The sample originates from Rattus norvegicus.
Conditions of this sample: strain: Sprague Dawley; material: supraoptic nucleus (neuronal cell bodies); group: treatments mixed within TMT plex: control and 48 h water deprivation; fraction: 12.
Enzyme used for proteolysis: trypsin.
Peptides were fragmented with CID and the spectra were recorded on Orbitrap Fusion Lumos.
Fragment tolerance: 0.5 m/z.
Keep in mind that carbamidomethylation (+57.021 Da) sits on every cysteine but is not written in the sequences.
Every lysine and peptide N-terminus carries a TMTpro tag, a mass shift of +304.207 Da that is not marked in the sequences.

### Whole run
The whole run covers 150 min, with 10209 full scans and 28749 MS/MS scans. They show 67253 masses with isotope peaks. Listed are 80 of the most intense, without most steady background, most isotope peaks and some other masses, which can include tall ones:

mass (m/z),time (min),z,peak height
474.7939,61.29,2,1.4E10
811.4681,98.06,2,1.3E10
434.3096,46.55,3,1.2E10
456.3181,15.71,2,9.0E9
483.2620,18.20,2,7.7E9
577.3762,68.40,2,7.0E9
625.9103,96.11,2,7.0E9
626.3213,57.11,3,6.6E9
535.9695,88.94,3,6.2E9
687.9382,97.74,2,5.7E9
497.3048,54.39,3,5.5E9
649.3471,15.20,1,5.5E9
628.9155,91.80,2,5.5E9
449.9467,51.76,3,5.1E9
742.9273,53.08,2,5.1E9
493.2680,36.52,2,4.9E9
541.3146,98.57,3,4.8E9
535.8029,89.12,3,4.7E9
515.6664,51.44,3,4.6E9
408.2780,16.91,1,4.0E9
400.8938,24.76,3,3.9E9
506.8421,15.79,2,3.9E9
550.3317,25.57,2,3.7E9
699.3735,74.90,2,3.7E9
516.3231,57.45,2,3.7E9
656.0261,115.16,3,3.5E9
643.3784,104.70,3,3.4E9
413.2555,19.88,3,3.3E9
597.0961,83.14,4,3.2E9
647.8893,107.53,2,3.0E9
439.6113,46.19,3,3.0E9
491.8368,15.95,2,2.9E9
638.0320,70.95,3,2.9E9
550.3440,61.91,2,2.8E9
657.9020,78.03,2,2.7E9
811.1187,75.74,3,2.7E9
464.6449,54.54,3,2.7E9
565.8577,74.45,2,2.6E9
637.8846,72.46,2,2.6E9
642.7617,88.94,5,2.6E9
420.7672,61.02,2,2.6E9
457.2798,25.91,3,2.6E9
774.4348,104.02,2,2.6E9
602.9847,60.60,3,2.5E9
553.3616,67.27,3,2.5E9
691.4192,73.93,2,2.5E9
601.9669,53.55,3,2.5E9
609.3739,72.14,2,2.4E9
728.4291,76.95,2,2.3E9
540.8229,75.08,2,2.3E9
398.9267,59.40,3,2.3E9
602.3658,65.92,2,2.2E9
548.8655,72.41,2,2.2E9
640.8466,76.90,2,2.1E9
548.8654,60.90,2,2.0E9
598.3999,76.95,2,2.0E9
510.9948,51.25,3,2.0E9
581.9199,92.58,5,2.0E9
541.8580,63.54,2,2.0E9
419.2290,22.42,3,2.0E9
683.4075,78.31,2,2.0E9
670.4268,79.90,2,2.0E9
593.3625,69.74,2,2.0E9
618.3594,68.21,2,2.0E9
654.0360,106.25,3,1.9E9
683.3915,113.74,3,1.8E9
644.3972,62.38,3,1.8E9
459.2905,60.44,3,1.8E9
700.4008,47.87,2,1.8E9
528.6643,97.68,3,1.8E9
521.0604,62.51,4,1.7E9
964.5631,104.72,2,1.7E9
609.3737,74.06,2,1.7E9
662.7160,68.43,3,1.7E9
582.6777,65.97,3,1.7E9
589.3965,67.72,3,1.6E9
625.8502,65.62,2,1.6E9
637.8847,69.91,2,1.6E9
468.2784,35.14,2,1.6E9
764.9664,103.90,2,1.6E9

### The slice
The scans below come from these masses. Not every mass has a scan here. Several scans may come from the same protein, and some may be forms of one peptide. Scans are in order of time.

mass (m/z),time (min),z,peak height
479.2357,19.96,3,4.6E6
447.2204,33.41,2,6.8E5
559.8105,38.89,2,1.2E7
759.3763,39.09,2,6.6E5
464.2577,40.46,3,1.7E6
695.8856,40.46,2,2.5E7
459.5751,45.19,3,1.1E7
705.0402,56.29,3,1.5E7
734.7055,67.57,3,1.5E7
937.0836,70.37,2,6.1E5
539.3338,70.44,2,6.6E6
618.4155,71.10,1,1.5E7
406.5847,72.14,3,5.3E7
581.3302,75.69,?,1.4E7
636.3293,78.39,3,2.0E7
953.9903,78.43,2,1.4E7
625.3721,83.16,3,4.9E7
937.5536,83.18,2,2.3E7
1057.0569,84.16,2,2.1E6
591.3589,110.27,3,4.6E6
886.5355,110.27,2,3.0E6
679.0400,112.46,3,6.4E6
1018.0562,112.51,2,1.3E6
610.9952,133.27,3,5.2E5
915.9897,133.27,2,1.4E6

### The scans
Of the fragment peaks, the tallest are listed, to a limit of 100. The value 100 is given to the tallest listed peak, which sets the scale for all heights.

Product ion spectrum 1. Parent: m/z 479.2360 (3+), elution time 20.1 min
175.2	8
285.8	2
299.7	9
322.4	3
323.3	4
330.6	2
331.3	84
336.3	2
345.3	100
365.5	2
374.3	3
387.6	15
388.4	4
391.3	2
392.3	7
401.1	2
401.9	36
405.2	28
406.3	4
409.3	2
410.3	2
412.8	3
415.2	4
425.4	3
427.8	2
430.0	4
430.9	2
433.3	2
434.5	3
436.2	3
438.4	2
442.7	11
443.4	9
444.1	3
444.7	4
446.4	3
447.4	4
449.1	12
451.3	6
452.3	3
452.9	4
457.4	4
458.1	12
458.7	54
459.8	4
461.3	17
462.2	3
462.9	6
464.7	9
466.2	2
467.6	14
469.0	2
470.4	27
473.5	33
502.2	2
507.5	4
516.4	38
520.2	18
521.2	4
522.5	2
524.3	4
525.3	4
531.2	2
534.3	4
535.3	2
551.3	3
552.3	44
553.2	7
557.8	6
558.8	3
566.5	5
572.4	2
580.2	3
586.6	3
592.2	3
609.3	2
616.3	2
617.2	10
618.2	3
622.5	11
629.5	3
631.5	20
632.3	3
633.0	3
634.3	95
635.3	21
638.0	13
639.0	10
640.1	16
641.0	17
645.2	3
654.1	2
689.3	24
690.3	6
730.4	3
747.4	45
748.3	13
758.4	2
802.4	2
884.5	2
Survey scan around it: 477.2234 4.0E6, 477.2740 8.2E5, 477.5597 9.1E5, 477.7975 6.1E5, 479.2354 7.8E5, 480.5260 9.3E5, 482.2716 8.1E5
Proposed peptide: SCHLNDTER 0.99
From: Importin 9 (Ipo9, D4A857)
Assigned peaks: 175.2 -> y1; 345.3 -> b3++; 392.3 -> b1; 401.9 -> b4++; 405.2 -> y3; 406.3 -> y3 iso1; 442.7 -> y7++; 458.7 -> b5++; 473.5 -> p-H2O+++; 516.4 -> b6++; 520.2 -> y4; 521.2 -> y4 iso1; 524.3 -> a2; 534.3 -> b2-H2O; 552.3 -> b2; 553.2 -> b2 iso1; 617.2 -> y5-NH3; 618.2 -> y5-NH3 iso1; 622.5 -> b8-H2O++; 631.5 -> b8++; 634.3 -> y5; 635.3 -> y5 iso1; 689.3 -> b3; 690.3 -> b3 iso1; 747.4 -> y6; 748.3 -> y6 iso1; 802.4 -> b4; 884.5 -> y7

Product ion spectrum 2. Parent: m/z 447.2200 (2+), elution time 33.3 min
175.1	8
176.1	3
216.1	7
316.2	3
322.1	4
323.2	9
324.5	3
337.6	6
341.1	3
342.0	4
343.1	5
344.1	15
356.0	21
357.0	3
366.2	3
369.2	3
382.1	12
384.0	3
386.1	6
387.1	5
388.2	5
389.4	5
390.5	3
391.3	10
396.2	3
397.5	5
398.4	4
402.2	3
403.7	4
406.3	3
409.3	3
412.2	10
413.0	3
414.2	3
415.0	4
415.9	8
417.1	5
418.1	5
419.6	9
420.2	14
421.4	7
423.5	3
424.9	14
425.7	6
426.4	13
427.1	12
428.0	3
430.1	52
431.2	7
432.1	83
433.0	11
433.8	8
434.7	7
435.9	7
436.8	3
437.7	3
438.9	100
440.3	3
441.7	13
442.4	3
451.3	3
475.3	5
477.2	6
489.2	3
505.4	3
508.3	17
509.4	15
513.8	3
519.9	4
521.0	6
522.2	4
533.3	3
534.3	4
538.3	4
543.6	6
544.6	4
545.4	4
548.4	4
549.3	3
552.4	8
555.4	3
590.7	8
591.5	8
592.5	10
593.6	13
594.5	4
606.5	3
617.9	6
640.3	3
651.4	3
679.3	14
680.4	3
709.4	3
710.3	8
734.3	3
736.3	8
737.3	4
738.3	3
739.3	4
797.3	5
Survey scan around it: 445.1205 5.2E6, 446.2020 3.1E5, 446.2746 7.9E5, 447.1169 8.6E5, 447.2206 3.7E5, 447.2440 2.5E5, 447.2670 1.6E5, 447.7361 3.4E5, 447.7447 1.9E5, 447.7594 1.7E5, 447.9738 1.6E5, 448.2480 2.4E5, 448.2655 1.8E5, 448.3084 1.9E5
Proposed peptide: no peptide assigned

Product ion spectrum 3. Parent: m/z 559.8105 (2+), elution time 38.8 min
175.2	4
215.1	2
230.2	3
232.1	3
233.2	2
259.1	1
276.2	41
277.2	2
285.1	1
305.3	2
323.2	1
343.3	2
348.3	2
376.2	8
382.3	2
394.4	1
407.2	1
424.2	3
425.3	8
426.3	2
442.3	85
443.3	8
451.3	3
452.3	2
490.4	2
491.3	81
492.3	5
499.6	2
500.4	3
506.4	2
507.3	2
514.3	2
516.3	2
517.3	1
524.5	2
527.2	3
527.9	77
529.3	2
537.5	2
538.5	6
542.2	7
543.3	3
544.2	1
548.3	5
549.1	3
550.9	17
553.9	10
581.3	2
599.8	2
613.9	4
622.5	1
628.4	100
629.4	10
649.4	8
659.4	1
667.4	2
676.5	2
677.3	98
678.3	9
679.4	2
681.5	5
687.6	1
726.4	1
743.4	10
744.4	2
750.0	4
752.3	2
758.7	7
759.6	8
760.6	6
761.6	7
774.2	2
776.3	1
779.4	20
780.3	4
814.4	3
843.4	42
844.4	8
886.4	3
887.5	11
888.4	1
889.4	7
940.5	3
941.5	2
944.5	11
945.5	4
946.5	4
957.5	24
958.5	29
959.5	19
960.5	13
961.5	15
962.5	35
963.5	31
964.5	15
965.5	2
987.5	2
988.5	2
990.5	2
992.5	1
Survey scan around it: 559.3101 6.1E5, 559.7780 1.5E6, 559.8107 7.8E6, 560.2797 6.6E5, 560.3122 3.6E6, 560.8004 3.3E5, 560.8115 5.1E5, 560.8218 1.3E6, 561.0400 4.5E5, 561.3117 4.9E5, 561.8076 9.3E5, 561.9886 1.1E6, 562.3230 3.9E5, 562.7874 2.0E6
Proposed peptide: ADGEPLGR 0.99
From: Peptidyl-prolyl cis-trans isomerase A (Ppia, P10111)
Assigned peaks: 175.2 -> y1; 232.1 -> y2; 376.2 -> b1; 424.2 -> y4-H2O; 425.3 -> y4-NH3; 426.3 -> y4-NH3 iso1; 442.3 -> y4; 443.3 -> y4 iso1; 491.3 -> b2; 492.3 -> b2 iso1; 548.3 -> b3; 550.9 -> p-H2O++; 628.4 -> y6; 629.4 -> y6 iso1; 649.4 -> a4; 677.3 -> b4; 678.3 -> b4 iso1; 743.4 -> y7; 744.4 -> y7 iso1; 887.5 -> b6; 888.4 -> b6 iso1; 944.5 -> b7; 945.5 -> b7 iso1

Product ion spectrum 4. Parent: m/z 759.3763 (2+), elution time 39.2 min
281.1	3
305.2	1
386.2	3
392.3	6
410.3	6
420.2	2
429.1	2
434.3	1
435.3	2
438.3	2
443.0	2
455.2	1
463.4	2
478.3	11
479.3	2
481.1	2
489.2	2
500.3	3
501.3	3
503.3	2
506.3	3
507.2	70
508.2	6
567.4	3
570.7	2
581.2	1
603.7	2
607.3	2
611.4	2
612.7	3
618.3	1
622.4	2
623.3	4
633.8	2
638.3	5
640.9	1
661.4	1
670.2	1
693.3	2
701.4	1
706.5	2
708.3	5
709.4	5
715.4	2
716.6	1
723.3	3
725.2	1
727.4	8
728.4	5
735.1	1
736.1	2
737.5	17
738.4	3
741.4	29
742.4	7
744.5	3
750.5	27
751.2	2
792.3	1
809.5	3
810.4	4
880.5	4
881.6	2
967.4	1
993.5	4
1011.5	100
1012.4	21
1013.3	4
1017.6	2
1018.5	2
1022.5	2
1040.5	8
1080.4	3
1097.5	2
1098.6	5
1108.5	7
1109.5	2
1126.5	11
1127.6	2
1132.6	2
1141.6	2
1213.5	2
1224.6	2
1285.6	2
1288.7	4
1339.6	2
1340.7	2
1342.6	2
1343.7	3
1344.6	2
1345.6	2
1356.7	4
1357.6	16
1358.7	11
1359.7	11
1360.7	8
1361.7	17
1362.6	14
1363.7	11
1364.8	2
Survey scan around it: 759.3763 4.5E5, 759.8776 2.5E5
Proposed peptide: SN(deam)MATTETTTR 0.99
From: RCG35999, isoform CRA_b (Smtn, A6IKC2)
Assigned peaks: 392.3 -> b1; 478.3 -> y4; 489.2 -> b2-H2O; 506.3 -> y9++; 507.2 -> b2; 508.2 -> b2 iso1; 607.3 -> y5; 638.3 -> b3; 708.3 -> y6; 709.4 -> b4; 750.5 -> p-H2O++; 809.5 -> y7; 810.4 -> b5; 880.5 -> y8; 881.6 -> y8 iso1; 993.5 -> y9-H2O; 1011.5 -> y9; 1012.4 -> y9 iso1; 1040.5 -> b7; 1108.5 -> y10-H2O; 1126.5 -> y10; 1127.6 -> y10 iso1; 1343.7 -> b10; 1344.6 -> b10 iso1

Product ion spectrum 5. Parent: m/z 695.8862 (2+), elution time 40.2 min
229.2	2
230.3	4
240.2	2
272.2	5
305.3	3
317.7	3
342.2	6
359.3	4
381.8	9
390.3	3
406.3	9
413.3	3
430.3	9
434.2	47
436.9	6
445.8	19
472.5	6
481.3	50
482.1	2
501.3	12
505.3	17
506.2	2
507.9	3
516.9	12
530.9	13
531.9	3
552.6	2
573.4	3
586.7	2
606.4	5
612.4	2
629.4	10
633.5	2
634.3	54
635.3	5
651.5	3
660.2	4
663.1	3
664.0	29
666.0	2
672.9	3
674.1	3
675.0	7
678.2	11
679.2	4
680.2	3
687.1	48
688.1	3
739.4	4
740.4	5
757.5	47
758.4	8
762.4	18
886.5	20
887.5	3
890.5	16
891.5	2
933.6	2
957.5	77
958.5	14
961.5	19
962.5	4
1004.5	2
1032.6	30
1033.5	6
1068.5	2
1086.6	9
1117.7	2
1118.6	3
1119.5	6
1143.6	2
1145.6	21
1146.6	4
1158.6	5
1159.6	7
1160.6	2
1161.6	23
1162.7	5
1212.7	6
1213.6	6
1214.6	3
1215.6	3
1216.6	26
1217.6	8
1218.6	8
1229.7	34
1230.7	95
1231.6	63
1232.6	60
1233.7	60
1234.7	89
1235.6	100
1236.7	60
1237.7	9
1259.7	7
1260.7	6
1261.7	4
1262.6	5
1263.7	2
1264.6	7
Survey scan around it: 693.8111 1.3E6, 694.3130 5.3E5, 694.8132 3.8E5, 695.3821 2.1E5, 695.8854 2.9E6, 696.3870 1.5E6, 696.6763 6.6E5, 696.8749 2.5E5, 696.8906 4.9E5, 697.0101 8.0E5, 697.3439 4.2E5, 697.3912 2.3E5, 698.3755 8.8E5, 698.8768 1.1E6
Proposed peptide: EAEQQAALAR 0.99
From: RCG35999, isoform CRA_b (Smtn, A6IKC2)
Assigned peaks: 229.2 -> y2-NH3; 342.2 -> y3-NH3; 359.3 -> y3; 406.3 -> a1; 413.3 -> y4-NH3; 430.3 -> y4; 434.2 -> b1; 501.3 -> y5; 505.3 -> b2; 506.2 -> b2 iso1; 606.4 -> a3; 612.4 -> y6-NH3; 629.4 -> y6; 634.3 -> b3; 635.3 -> b3 iso1; 687.1 -> p-H2O++; 739.4 -> y7-H2O; 740.4 -> y7-NH3; 757.5 -> y7; 758.4 -> y7 iso1; 762.4 -> b4; 886.5 -> y8; 887.5 -> y8 iso1; 890.5 -> b5; 891.5 -> b5 iso1; 957.5 -> y9; 958.5 -> y9 iso1; 961.5 -> b6; 962.5 -> b6 iso1; 1004.5 -> a7; 1032.6 -> b7; 1033.5 -> b7 iso1; 1145.6 -> b8; 1146.6 -> b8 iso1; 1216.6 -> b9; 1217.6 -> b9 iso1

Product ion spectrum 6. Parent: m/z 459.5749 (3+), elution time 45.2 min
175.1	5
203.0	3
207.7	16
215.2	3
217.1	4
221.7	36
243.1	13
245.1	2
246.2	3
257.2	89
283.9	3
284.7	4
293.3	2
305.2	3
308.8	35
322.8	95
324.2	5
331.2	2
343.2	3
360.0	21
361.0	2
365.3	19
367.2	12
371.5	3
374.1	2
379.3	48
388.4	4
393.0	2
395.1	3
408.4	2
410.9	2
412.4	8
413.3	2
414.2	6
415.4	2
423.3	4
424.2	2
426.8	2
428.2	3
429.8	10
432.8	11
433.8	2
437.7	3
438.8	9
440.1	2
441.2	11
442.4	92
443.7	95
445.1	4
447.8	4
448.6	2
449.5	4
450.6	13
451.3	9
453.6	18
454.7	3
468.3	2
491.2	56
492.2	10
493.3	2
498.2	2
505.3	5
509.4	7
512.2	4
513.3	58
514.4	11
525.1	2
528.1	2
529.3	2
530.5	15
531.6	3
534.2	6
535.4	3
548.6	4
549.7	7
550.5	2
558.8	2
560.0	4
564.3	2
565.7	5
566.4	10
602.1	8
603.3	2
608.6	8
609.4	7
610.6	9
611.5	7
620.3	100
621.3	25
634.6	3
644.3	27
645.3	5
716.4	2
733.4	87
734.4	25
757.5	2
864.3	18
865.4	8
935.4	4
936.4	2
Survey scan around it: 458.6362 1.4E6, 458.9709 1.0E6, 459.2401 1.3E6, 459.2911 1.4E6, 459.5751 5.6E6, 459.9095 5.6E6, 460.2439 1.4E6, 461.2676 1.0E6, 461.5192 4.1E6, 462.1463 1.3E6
Proposed peptide: HAMLEMNAR 0.99
From: Citron rho-interacting kinase (Cit, E9PSL7)
Assigned peaks: 175.1 -> y1; 221.7 -> b1++; 257.2 -> b2++; 322.8 -> b3++; 343.2 -> y3-NH3; 360.0 -> y3; 361.0 -> y3 iso1; 367.2 -> y6++; 379.3 -> b4++; 414.2 -> a1; 432.8 -> y7++; 443.7 -> b5++; 453.6 -> p-H2O+++; 491.2 -> y4; 492.2 -> y4 iso1; 513.3 -> b2; 514.4 -> b2 iso1; 566.4 -> b7++; 620.3 -> y5; 621.3 -> y5 iso1; 644.3 -> b3; 645.3 -> b3 iso1; 733.4 -> y6; 734.4 -> y6 iso1; 757.5 -> b4; 864.3 -> y7; 865.4 -> y7 iso1; 935.4 -> y8; 936.4 -> y8 iso1

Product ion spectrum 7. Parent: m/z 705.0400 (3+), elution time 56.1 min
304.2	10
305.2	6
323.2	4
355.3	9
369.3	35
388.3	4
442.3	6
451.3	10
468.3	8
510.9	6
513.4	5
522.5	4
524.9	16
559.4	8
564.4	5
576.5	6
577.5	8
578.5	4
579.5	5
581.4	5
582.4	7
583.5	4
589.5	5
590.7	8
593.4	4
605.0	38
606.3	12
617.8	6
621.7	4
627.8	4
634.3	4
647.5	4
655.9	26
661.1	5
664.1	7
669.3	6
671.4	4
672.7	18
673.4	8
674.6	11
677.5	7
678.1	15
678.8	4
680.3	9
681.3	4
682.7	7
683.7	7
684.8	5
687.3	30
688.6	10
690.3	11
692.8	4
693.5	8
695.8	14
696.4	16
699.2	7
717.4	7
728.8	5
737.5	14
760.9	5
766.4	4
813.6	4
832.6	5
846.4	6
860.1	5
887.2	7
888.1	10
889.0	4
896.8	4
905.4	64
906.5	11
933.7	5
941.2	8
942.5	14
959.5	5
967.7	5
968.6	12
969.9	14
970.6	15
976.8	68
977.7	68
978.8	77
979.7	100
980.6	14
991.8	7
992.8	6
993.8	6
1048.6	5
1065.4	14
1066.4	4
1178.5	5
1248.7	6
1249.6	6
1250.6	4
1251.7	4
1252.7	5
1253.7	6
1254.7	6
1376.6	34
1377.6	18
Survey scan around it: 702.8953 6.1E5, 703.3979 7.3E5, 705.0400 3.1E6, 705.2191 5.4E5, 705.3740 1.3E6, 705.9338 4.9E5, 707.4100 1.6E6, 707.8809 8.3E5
Proposed peptide: KPTLCPQSCEER 0.99
From: von Willebrand factor (Vwf, A6ILU6)
Assigned peaks: 304.2 -> y2; 369.3 -> b1++; 468.3 -> b3++; 524.9 -> b4++ or y8-NH3++; 605.0 -> b5++; 680.3 -> y5; 681.3 -> y5 iso1; 688.6 -> y11++; 717.4 -> b7++; 737.5 -> b1; 905.4 -> y7 or b10++; 969.9 -> b11++; 1065.4 -> y8; 1066.4 -> y8 iso1; 1178.5 -> y9; 1376.6 -> y11; 1377.6 -> y11 iso1

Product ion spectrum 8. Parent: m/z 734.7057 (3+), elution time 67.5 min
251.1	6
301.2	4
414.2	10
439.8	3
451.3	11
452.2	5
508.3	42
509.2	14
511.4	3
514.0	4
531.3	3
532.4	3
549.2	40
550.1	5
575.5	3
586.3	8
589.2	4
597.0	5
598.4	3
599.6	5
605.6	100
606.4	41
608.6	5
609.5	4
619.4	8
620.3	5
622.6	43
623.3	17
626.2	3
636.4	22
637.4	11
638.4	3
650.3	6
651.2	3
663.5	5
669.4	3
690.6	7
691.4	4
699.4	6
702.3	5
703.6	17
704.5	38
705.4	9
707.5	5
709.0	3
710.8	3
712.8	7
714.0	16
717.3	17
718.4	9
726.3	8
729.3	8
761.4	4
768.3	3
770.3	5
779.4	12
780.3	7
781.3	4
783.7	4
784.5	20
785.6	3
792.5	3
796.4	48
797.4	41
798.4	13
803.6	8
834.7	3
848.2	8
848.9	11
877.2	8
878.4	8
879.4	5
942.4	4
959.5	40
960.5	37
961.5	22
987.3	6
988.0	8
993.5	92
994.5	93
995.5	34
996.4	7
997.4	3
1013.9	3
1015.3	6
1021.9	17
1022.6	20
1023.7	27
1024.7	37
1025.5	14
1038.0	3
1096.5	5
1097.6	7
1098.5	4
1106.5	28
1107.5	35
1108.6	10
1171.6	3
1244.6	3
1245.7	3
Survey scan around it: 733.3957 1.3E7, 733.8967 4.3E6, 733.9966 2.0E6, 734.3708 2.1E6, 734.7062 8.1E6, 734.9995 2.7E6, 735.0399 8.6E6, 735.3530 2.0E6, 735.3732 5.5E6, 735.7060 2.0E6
Proposed peptide: SEEEVDIHYCQGK 0.99
From: von Willebrand factor (Vwf, A6ILU6)
Assigned peaks: 451.3 -> y1; 508.3 -> y2; 509.2 -> y2 iso1; 549.2 -> y6++; 605.6 -> y7++; 619.4 -> y3-NH3; 622.6 -> b8++; 636.4 -> y3; 637.4 -> y3 iso1; 650.3 -> b3; 703.6 -> y9-H2O++ or b9++; 779.4 -> b4; 780.3 -> b4 iso1; 796.4 -> y4; 848.2 -> b11++; 878.4 -> b5; 879.4 -> b5 iso1; 942.4 -> y5-NH3; 959.5 -> y5; 993.5 -> b6; 1096.5 -> y6; 1106.5 -> b7

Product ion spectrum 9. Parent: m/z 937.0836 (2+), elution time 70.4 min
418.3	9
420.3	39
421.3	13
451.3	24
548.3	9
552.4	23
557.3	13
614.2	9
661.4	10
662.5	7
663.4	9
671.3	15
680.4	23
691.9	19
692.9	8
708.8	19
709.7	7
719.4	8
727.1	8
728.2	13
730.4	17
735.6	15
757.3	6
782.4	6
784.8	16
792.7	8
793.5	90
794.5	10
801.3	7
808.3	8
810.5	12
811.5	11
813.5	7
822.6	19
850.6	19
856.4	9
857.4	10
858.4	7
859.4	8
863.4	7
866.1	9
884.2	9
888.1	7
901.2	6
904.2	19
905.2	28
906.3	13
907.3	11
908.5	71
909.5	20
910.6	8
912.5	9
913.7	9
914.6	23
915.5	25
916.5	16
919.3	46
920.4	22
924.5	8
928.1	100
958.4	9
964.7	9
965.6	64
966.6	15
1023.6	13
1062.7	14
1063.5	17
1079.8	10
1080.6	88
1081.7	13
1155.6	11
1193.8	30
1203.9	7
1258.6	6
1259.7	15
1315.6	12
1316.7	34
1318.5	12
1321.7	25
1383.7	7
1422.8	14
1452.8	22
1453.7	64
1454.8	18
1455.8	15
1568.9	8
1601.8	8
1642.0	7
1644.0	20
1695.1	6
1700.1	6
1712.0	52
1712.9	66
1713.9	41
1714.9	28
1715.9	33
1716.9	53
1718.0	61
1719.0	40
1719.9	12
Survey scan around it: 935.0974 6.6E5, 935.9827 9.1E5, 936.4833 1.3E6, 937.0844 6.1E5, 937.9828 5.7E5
Proposed peptide: LKDDIQTK 0.99
From: Citron rho-interacting kinase (Cit, E9PSL7)
Assigned peaks: 418.3 -> b1; 451.3 -> y1; 552.4 -> y2; 663.4 -> y3-NH3; 680.4 -> y3; 793.5 -> y4; 794.5 -> y4 iso1; 822.6 -> a2; 850.6 -> b2; 908.5 -> y5; 909.5 -> y5 iso1; 928.1 -> p-H2O++; 965.6 -> b3; 966.6 -> b3 iso1; 1023.6 -> y6; 1062.7 -> b4-H2O; 1063.5 -> b4-NH3; 1080.6 -> b4; 1081.7 -> b4 iso1; 1193.8 -> b5; 1321.7 -> b6; 1422.8 -> b7; 1455.8 -> y7

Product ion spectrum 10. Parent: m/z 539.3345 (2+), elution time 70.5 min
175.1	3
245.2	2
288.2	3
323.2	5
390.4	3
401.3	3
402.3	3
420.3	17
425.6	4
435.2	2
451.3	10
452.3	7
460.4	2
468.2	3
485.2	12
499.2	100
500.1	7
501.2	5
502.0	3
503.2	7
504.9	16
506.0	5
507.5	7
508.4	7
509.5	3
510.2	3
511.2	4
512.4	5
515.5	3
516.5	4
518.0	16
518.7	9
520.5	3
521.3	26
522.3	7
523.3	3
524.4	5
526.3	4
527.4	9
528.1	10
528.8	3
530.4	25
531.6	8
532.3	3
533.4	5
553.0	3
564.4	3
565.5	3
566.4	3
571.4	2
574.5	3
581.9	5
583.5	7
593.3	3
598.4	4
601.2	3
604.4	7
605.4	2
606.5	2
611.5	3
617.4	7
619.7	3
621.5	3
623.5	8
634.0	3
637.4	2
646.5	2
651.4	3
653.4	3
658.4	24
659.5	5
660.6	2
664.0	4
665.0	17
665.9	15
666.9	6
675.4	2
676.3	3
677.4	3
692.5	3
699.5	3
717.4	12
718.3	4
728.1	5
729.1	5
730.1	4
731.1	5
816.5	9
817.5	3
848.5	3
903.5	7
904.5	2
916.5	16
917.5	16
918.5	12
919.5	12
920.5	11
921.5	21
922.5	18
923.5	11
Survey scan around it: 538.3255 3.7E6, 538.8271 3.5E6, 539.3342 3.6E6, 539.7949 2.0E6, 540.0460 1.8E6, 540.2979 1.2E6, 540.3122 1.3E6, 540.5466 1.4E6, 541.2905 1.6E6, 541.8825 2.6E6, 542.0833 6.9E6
Proposed peptide: DLALVSR 0.70
From: Integrator complex subunit 3 (Ints3, D3ZUT9), if the peptide is right
Assigned peaks: 175.1 -> y1; 420.3 -> b1; 527.4 -> y5-H2O; 530.4 -> p-H2O++; 533.4 -> b2; 604.4 -> b3; 605.4 -> b3 iso1; 658.4 -> y6; 659.5 -> y6 iso1; 717.4 -> b4; 718.3 -> b4 iso1; 816.5 -> b5; 817.5 -> b5 iso1; 903.5 -> b6; 904.5 -> b6 iso1

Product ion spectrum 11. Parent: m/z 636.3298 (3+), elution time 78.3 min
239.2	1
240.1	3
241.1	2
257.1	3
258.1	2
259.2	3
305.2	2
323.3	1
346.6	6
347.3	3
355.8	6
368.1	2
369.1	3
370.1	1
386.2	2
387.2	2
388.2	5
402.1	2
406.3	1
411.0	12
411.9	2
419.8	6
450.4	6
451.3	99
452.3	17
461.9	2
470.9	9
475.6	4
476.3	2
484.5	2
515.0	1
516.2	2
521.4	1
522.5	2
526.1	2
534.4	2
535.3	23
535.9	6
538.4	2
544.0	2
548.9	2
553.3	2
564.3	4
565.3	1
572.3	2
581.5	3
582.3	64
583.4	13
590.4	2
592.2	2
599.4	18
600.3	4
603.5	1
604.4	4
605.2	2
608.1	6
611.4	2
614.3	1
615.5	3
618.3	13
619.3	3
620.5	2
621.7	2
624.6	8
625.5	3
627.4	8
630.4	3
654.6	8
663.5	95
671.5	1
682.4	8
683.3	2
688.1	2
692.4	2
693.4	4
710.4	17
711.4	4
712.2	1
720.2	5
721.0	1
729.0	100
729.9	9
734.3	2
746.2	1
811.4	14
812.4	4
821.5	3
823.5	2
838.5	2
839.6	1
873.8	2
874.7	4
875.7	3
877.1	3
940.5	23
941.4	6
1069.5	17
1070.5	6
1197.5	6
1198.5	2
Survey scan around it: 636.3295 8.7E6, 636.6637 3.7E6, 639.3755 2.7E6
Proposed peptide: FTEEEEQQMK 0.99
From: Proline dehydrogenase (Prodh, F1MAR6)
Assigned peaks: 451.3 -> y1; 470.9 -> b5++; 484.5 -> y5++; 535.3 -> b6++ or b2-H2O; 548.9 -> y6++; 553.3 -> b2; 582.3 -> y2; 583.4 -> y2 iso1; 599.4 -> b7++; 654.6 -> b8-H2O++; 663.5 -> b8++; 682.4 -> b3; 683.3 -> b3 iso1; 693.4 -> y3-NH3; 710.4 -> y3; 711.4 -> y3 iso1; 729.0 -> b9++; 811.4 -> b4; 812.4 -> b4 iso1; 821.5 -> y4-NH3; 838.5 -> y4; 839.6 -> y4 iso1; 940.5 -> b5; 941.4 -> b5 iso1; 1069.5 -> b6; 1070.5 -> b6 iso1; 1197.5 -> b7; 1198.5 -> b7 iso1

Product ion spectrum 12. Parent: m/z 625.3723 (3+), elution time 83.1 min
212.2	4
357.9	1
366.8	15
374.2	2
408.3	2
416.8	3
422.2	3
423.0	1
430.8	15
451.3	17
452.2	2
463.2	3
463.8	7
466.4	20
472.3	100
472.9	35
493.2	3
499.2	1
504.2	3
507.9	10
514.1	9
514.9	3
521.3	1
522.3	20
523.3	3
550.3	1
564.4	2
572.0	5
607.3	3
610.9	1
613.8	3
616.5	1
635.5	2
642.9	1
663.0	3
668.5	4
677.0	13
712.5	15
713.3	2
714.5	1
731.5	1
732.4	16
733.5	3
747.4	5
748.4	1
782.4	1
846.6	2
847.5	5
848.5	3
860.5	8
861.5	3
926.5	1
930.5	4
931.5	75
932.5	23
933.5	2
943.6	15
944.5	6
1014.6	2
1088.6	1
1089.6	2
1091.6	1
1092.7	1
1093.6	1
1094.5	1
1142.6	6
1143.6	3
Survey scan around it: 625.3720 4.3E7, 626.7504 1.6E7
Proposed peptide: AQENIAPNPLAK 0.99
From: Protein OSCP1 (Oscp1, Q4QQS3)
Assigned peaks: 366.8 -> y4++; 430.8 -> b5++; 451.3 -> y1; 452.2 -> y1 iso1; 466.4 -> b6++; 472.3 -> y6++; 507.9 -> y7++; 522.3 -> y2; 523.3 -> y2 iso1; 564.4 -> y8++; 572.0 -> b8++; 677.0 -> b10++ or y10-H2O++; 712.5 -> b11++; 732.4 -> y4; 733.5 -> y4 iso1; 747.4 -> b4; 748.4 -> b4 iso1; 860.5 -> b5; 861.5 -> b5 iso1; 931.5 -> b6; 932.5 -> b6 iso1; 943.6 -> y6; 944.5 -> y6 iso1; 1014.6 -> y7; 1142.6 -> b8; 1143.6 -> b8 iso1

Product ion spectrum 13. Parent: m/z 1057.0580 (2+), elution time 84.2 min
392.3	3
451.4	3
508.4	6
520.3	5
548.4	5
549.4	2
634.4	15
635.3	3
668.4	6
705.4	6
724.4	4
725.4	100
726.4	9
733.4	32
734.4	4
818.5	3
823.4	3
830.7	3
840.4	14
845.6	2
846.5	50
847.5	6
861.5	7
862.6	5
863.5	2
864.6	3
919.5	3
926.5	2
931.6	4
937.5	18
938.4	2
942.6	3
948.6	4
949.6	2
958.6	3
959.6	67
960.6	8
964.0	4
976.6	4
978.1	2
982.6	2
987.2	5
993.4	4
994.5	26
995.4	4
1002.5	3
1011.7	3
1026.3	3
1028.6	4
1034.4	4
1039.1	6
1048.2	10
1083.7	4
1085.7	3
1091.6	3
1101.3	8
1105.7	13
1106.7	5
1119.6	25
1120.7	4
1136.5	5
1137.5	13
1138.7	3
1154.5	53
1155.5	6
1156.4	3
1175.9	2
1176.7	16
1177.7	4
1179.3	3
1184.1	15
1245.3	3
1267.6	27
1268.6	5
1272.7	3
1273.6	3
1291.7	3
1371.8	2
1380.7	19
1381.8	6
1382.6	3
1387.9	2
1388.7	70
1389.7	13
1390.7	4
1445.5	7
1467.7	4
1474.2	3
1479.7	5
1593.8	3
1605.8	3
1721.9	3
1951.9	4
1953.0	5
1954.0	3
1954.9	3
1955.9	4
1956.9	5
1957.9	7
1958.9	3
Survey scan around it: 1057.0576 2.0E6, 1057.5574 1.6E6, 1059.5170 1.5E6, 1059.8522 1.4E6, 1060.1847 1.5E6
Proposed peptide: SGANVLICGPN(deam)GCGK 0.99
From: ATP-binding cassette sub-family D member 3 (Abcd3, P16970)
Assigned peaks: 392.3 -> b1; 451.4 -> y1; 508.4 -> y2; 520.3 -> b3; 634.4 -> b4; 635.3 -> b4 iso1; 668.4 -> y3; 705.4 -> a5; 725.4 -> y4; 726.4 -> y4 iso1; 733.4 -> b5; 734.4 -> b5 iso1; 818.5 -> a6; 823.4 -> y5-NH3; 840.4 -> y5; 846.5 -> b6; 847.5 -> b6 iso1; 861.5 -> y14++; 919.5 -> y6-H2O; 937.5 -> y6; 938.4 -> y6 iso1; 942.6 -> b7-NH3; 959.6 -> b7; 960.6 -> b7 iso1; 994.5 -> y7; 995.4 -> y7 iso1; 1048.2 -> p-H2O++; 1091.6 -> a8; 1119.6 -> b8; 1120.7 -> b8 iso1; 1136.5 -> y8-H2O; 1137.5 -> y8-NH3; 1138.7 -> y8-NH3 iso1; 1154.5 -> y8; 1155.5 -> y8 iso1; 1176.7 -> b9; 1177.7 -> b9 iso1; 1267.6 -> y9; 1268.6 -> y9 iso1; 1371.8 -> b11-NH3; 1380.7 -> y10; 1381.8 -> y10 iso1; 1388.7 -> b11; 1389.7 -> b11 iso1; 1479.7 -> y11; 1593.8 -> y12; 1605.8 -> b13; 1721.9 -> y14

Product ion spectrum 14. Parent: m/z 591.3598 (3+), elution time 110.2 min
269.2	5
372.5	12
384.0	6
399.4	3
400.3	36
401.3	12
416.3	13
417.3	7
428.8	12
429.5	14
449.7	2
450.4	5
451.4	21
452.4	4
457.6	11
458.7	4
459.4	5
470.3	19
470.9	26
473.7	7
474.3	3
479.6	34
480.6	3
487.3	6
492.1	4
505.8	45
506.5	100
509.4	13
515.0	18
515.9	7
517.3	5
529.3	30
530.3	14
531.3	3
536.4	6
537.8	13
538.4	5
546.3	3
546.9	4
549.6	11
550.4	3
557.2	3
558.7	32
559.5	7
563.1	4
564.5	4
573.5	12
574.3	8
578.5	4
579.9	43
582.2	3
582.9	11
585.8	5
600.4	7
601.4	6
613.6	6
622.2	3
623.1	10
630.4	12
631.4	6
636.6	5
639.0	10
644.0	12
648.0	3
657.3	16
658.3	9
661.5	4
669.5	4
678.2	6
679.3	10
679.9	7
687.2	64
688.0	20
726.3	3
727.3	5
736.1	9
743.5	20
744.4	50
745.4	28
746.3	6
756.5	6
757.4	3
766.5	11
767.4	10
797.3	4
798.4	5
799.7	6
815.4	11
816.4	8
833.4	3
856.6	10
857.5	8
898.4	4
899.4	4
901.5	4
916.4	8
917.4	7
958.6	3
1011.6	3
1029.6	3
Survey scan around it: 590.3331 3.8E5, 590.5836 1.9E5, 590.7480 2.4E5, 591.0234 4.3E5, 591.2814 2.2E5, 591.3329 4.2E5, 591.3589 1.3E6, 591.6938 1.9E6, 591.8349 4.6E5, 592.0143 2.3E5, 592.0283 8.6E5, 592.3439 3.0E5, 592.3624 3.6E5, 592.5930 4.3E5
Proposed peptide: VILLLTASQEPQR 0.99
From: von Willebrand factor (Vwf, A6ILU6)
Assigned peaks: 372.5 -> y6++ or b4++; 400.3 -> y3; 401.3 -> y3 iso1; 470.3 -> b6-H2O++; 479.6 -> b6++; 505.8 -> b7-H2O++; 515.0 -> b7++; 517.3 -> b2; 529.3 -> y4; 530.3 -> y4 iso1; 549.6 -> b8-H2O++; 558.7 -> b8++; 630.4 -> b3; 631.4 -> b3 iso1; 657.3 -> y5; 658.3 -> y5 iso1; 687.2 -> b10++; 743.5 -> b4; 744.4 -> y6; 745.4 -> y6 iso1; 815.4 -> y7; 856.6 -> b5; 916.4 -> y8; 1029.6 -> y9

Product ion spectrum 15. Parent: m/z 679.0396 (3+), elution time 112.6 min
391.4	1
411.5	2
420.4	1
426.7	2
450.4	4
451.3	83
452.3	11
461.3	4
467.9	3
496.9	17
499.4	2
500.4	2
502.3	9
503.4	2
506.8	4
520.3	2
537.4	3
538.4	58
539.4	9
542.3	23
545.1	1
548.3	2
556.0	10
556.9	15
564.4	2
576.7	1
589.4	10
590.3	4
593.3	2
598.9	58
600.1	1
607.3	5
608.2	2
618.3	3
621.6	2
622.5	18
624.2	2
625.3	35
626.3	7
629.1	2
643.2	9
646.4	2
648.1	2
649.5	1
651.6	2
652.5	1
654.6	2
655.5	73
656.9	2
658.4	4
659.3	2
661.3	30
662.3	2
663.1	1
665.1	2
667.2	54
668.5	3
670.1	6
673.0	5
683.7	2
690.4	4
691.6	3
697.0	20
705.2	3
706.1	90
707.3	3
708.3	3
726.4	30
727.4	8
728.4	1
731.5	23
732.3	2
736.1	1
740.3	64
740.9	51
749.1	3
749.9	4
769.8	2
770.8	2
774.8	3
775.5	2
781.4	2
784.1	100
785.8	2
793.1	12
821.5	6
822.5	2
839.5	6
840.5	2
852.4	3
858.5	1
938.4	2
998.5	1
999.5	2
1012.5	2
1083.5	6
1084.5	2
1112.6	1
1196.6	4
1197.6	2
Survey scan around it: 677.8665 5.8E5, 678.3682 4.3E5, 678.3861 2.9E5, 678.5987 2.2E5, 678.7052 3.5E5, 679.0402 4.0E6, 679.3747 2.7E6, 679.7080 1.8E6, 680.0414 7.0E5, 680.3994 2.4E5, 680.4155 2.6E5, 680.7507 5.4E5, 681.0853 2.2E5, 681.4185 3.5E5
Proposed peptide: FAEEACALLTSSK 0.99
From: von Willebrand factor (Vwf, A6ILU6)
Assigned peaks: 451.3 -> y1; 506.8 -> b6++; 520.3 -> y2-H2O; 538.4 -> y2; 539.4 -> y2 iso1; 542.3 -> b7++; 598.9 -> b8++; 607.3 -> y3-H2O; 608.2 -> y3-H2O iso1; 625.3 -> y3; 626.3 -> y3 iso1; 655.5 -> b9++; 697.0 -> b10-H2O++; 706.1 -> b10++; 726.4 -> y4; 727.4 -> y4 iso1; 740.3 -> b11-H2O++; 784.1 -> b12-H2O++; 793.1 -> b12++; 821.5 -> y5-H2O; 839.5 -> y5; 840.5 -> y5 iso1; 852.4 -> b5; 1083.5 -> b7; 1084.5 -> b7 iso1; 1196.6 -> b8; 1197.6 -> b8 iso1

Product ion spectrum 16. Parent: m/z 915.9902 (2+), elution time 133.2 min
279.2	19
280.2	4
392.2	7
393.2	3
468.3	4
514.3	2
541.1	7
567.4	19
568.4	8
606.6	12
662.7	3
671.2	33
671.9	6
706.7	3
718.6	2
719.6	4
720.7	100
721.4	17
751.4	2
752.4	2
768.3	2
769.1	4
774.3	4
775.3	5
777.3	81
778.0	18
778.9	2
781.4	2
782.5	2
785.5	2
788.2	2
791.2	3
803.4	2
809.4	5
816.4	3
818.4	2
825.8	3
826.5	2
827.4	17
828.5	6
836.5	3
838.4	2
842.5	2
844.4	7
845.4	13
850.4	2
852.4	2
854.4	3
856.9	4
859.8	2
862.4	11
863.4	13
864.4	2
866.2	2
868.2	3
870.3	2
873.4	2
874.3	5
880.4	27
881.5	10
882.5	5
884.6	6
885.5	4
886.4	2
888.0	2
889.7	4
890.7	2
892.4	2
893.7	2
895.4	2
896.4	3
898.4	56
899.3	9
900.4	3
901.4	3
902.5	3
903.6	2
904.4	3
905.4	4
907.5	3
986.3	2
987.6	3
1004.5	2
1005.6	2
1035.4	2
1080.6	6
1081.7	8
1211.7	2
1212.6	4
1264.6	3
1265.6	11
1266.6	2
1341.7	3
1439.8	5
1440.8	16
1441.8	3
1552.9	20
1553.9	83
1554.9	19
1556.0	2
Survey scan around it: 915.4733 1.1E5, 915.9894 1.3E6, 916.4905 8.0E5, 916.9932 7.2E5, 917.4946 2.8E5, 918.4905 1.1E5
Proposed peptide: YVPYGPVMEVLPY 0.90
From: Proline dehydrogenase (Prodh, F1MAR6)
Assigned peaks: 279.2 -> y2; 392.2 -> y3; 393.2 -> y3 iso1; 468.3 -> b1; 567.4 -> b2; 568.4 -> b2 iso1; 751.4 -> y6; 809.4 -> b4-H2O; 827.4 -> b4; 828.5 -> b4 iso1; 884.6 -> b5; 885.5 -> b5 iso1; 1004.5 -> y9; 1080.6 -> b7; 1211.7 -> b8; 1264.6 -> y11; 1439.8 -> b10; 1552.9 -> b11

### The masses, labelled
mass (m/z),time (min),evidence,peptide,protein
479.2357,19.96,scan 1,SCHLNDTER,Ipo9
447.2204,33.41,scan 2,unlabelled,-
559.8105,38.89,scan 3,ADGEPLGR,Ppia
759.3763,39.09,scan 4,SN(deam)MATTETTTR,Smtn
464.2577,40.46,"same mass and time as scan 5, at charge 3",EAEQQAALAR,Smtn
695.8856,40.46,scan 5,EAEQQAALAR,Smtn
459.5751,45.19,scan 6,HAMLEMNAR,Cit
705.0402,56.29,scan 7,KPTLCPQSCEER,Vwf
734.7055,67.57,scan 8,SEEEVDIHYCQGK,Vwf
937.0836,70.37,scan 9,LKDDIQTK,Cit
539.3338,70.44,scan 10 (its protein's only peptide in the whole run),DLALVSR (uncertain),"Ints3, if the peptide is right (rests on one peptide)"
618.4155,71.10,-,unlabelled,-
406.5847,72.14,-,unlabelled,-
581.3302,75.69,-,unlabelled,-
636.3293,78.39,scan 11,FTEEEEQQMK,Prodh
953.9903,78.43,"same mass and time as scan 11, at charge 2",FTEEEEQQMK,Prodh
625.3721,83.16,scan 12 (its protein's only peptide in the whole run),AQENIAPNPLAK,Oscp1 (rests on one peptide)
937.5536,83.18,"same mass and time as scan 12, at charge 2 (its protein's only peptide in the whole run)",AQENIAPNPLAK,Oscp1 (rests on one peptide)
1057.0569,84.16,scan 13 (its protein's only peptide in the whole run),SGANVLICGPN(deam)GCGK,Abcd3 (rests on one peptide)
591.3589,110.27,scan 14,VILLLTASQEPQR,Vwf
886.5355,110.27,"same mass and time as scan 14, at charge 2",VILLLTASQEPQR,Vwf
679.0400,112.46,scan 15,FAEEACALLTSSK,Vwf
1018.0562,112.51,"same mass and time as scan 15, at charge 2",FAEEACALLTSSK,Vwf
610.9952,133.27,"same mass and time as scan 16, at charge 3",YVPYGPVMEVLPY,Prodh
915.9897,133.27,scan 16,YVPYGPVMEVLPY,Prodh

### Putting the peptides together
- Scans 4 and 5: 2 peptides of RCG35999, isoform CRA_b (Smtn, A6IKC2). These scans cover residues 72-81 and 644-654 of its 923 residues.
- Scans 6 and 9: 2 peptides of Citron rho-interacting kinase (Cit, E9PSL7). These scans cover residues 716-723 and 1169-1177 of its 2055 residues.
- Scans 7, 8, 14 and 15: 4 peptides of von Willebrand factor (Vwf, A6ILU6). These scans cover residues 579-591, 1122-1133, 1380-1392 and 2740-2752 of its 2812 residues.
- Scans 11 and 16: 2 peptides of Proline dehydrogenase (Prodh, F1MAR6). These scans cover residues 374-383 and 574-586 of its 626 residues.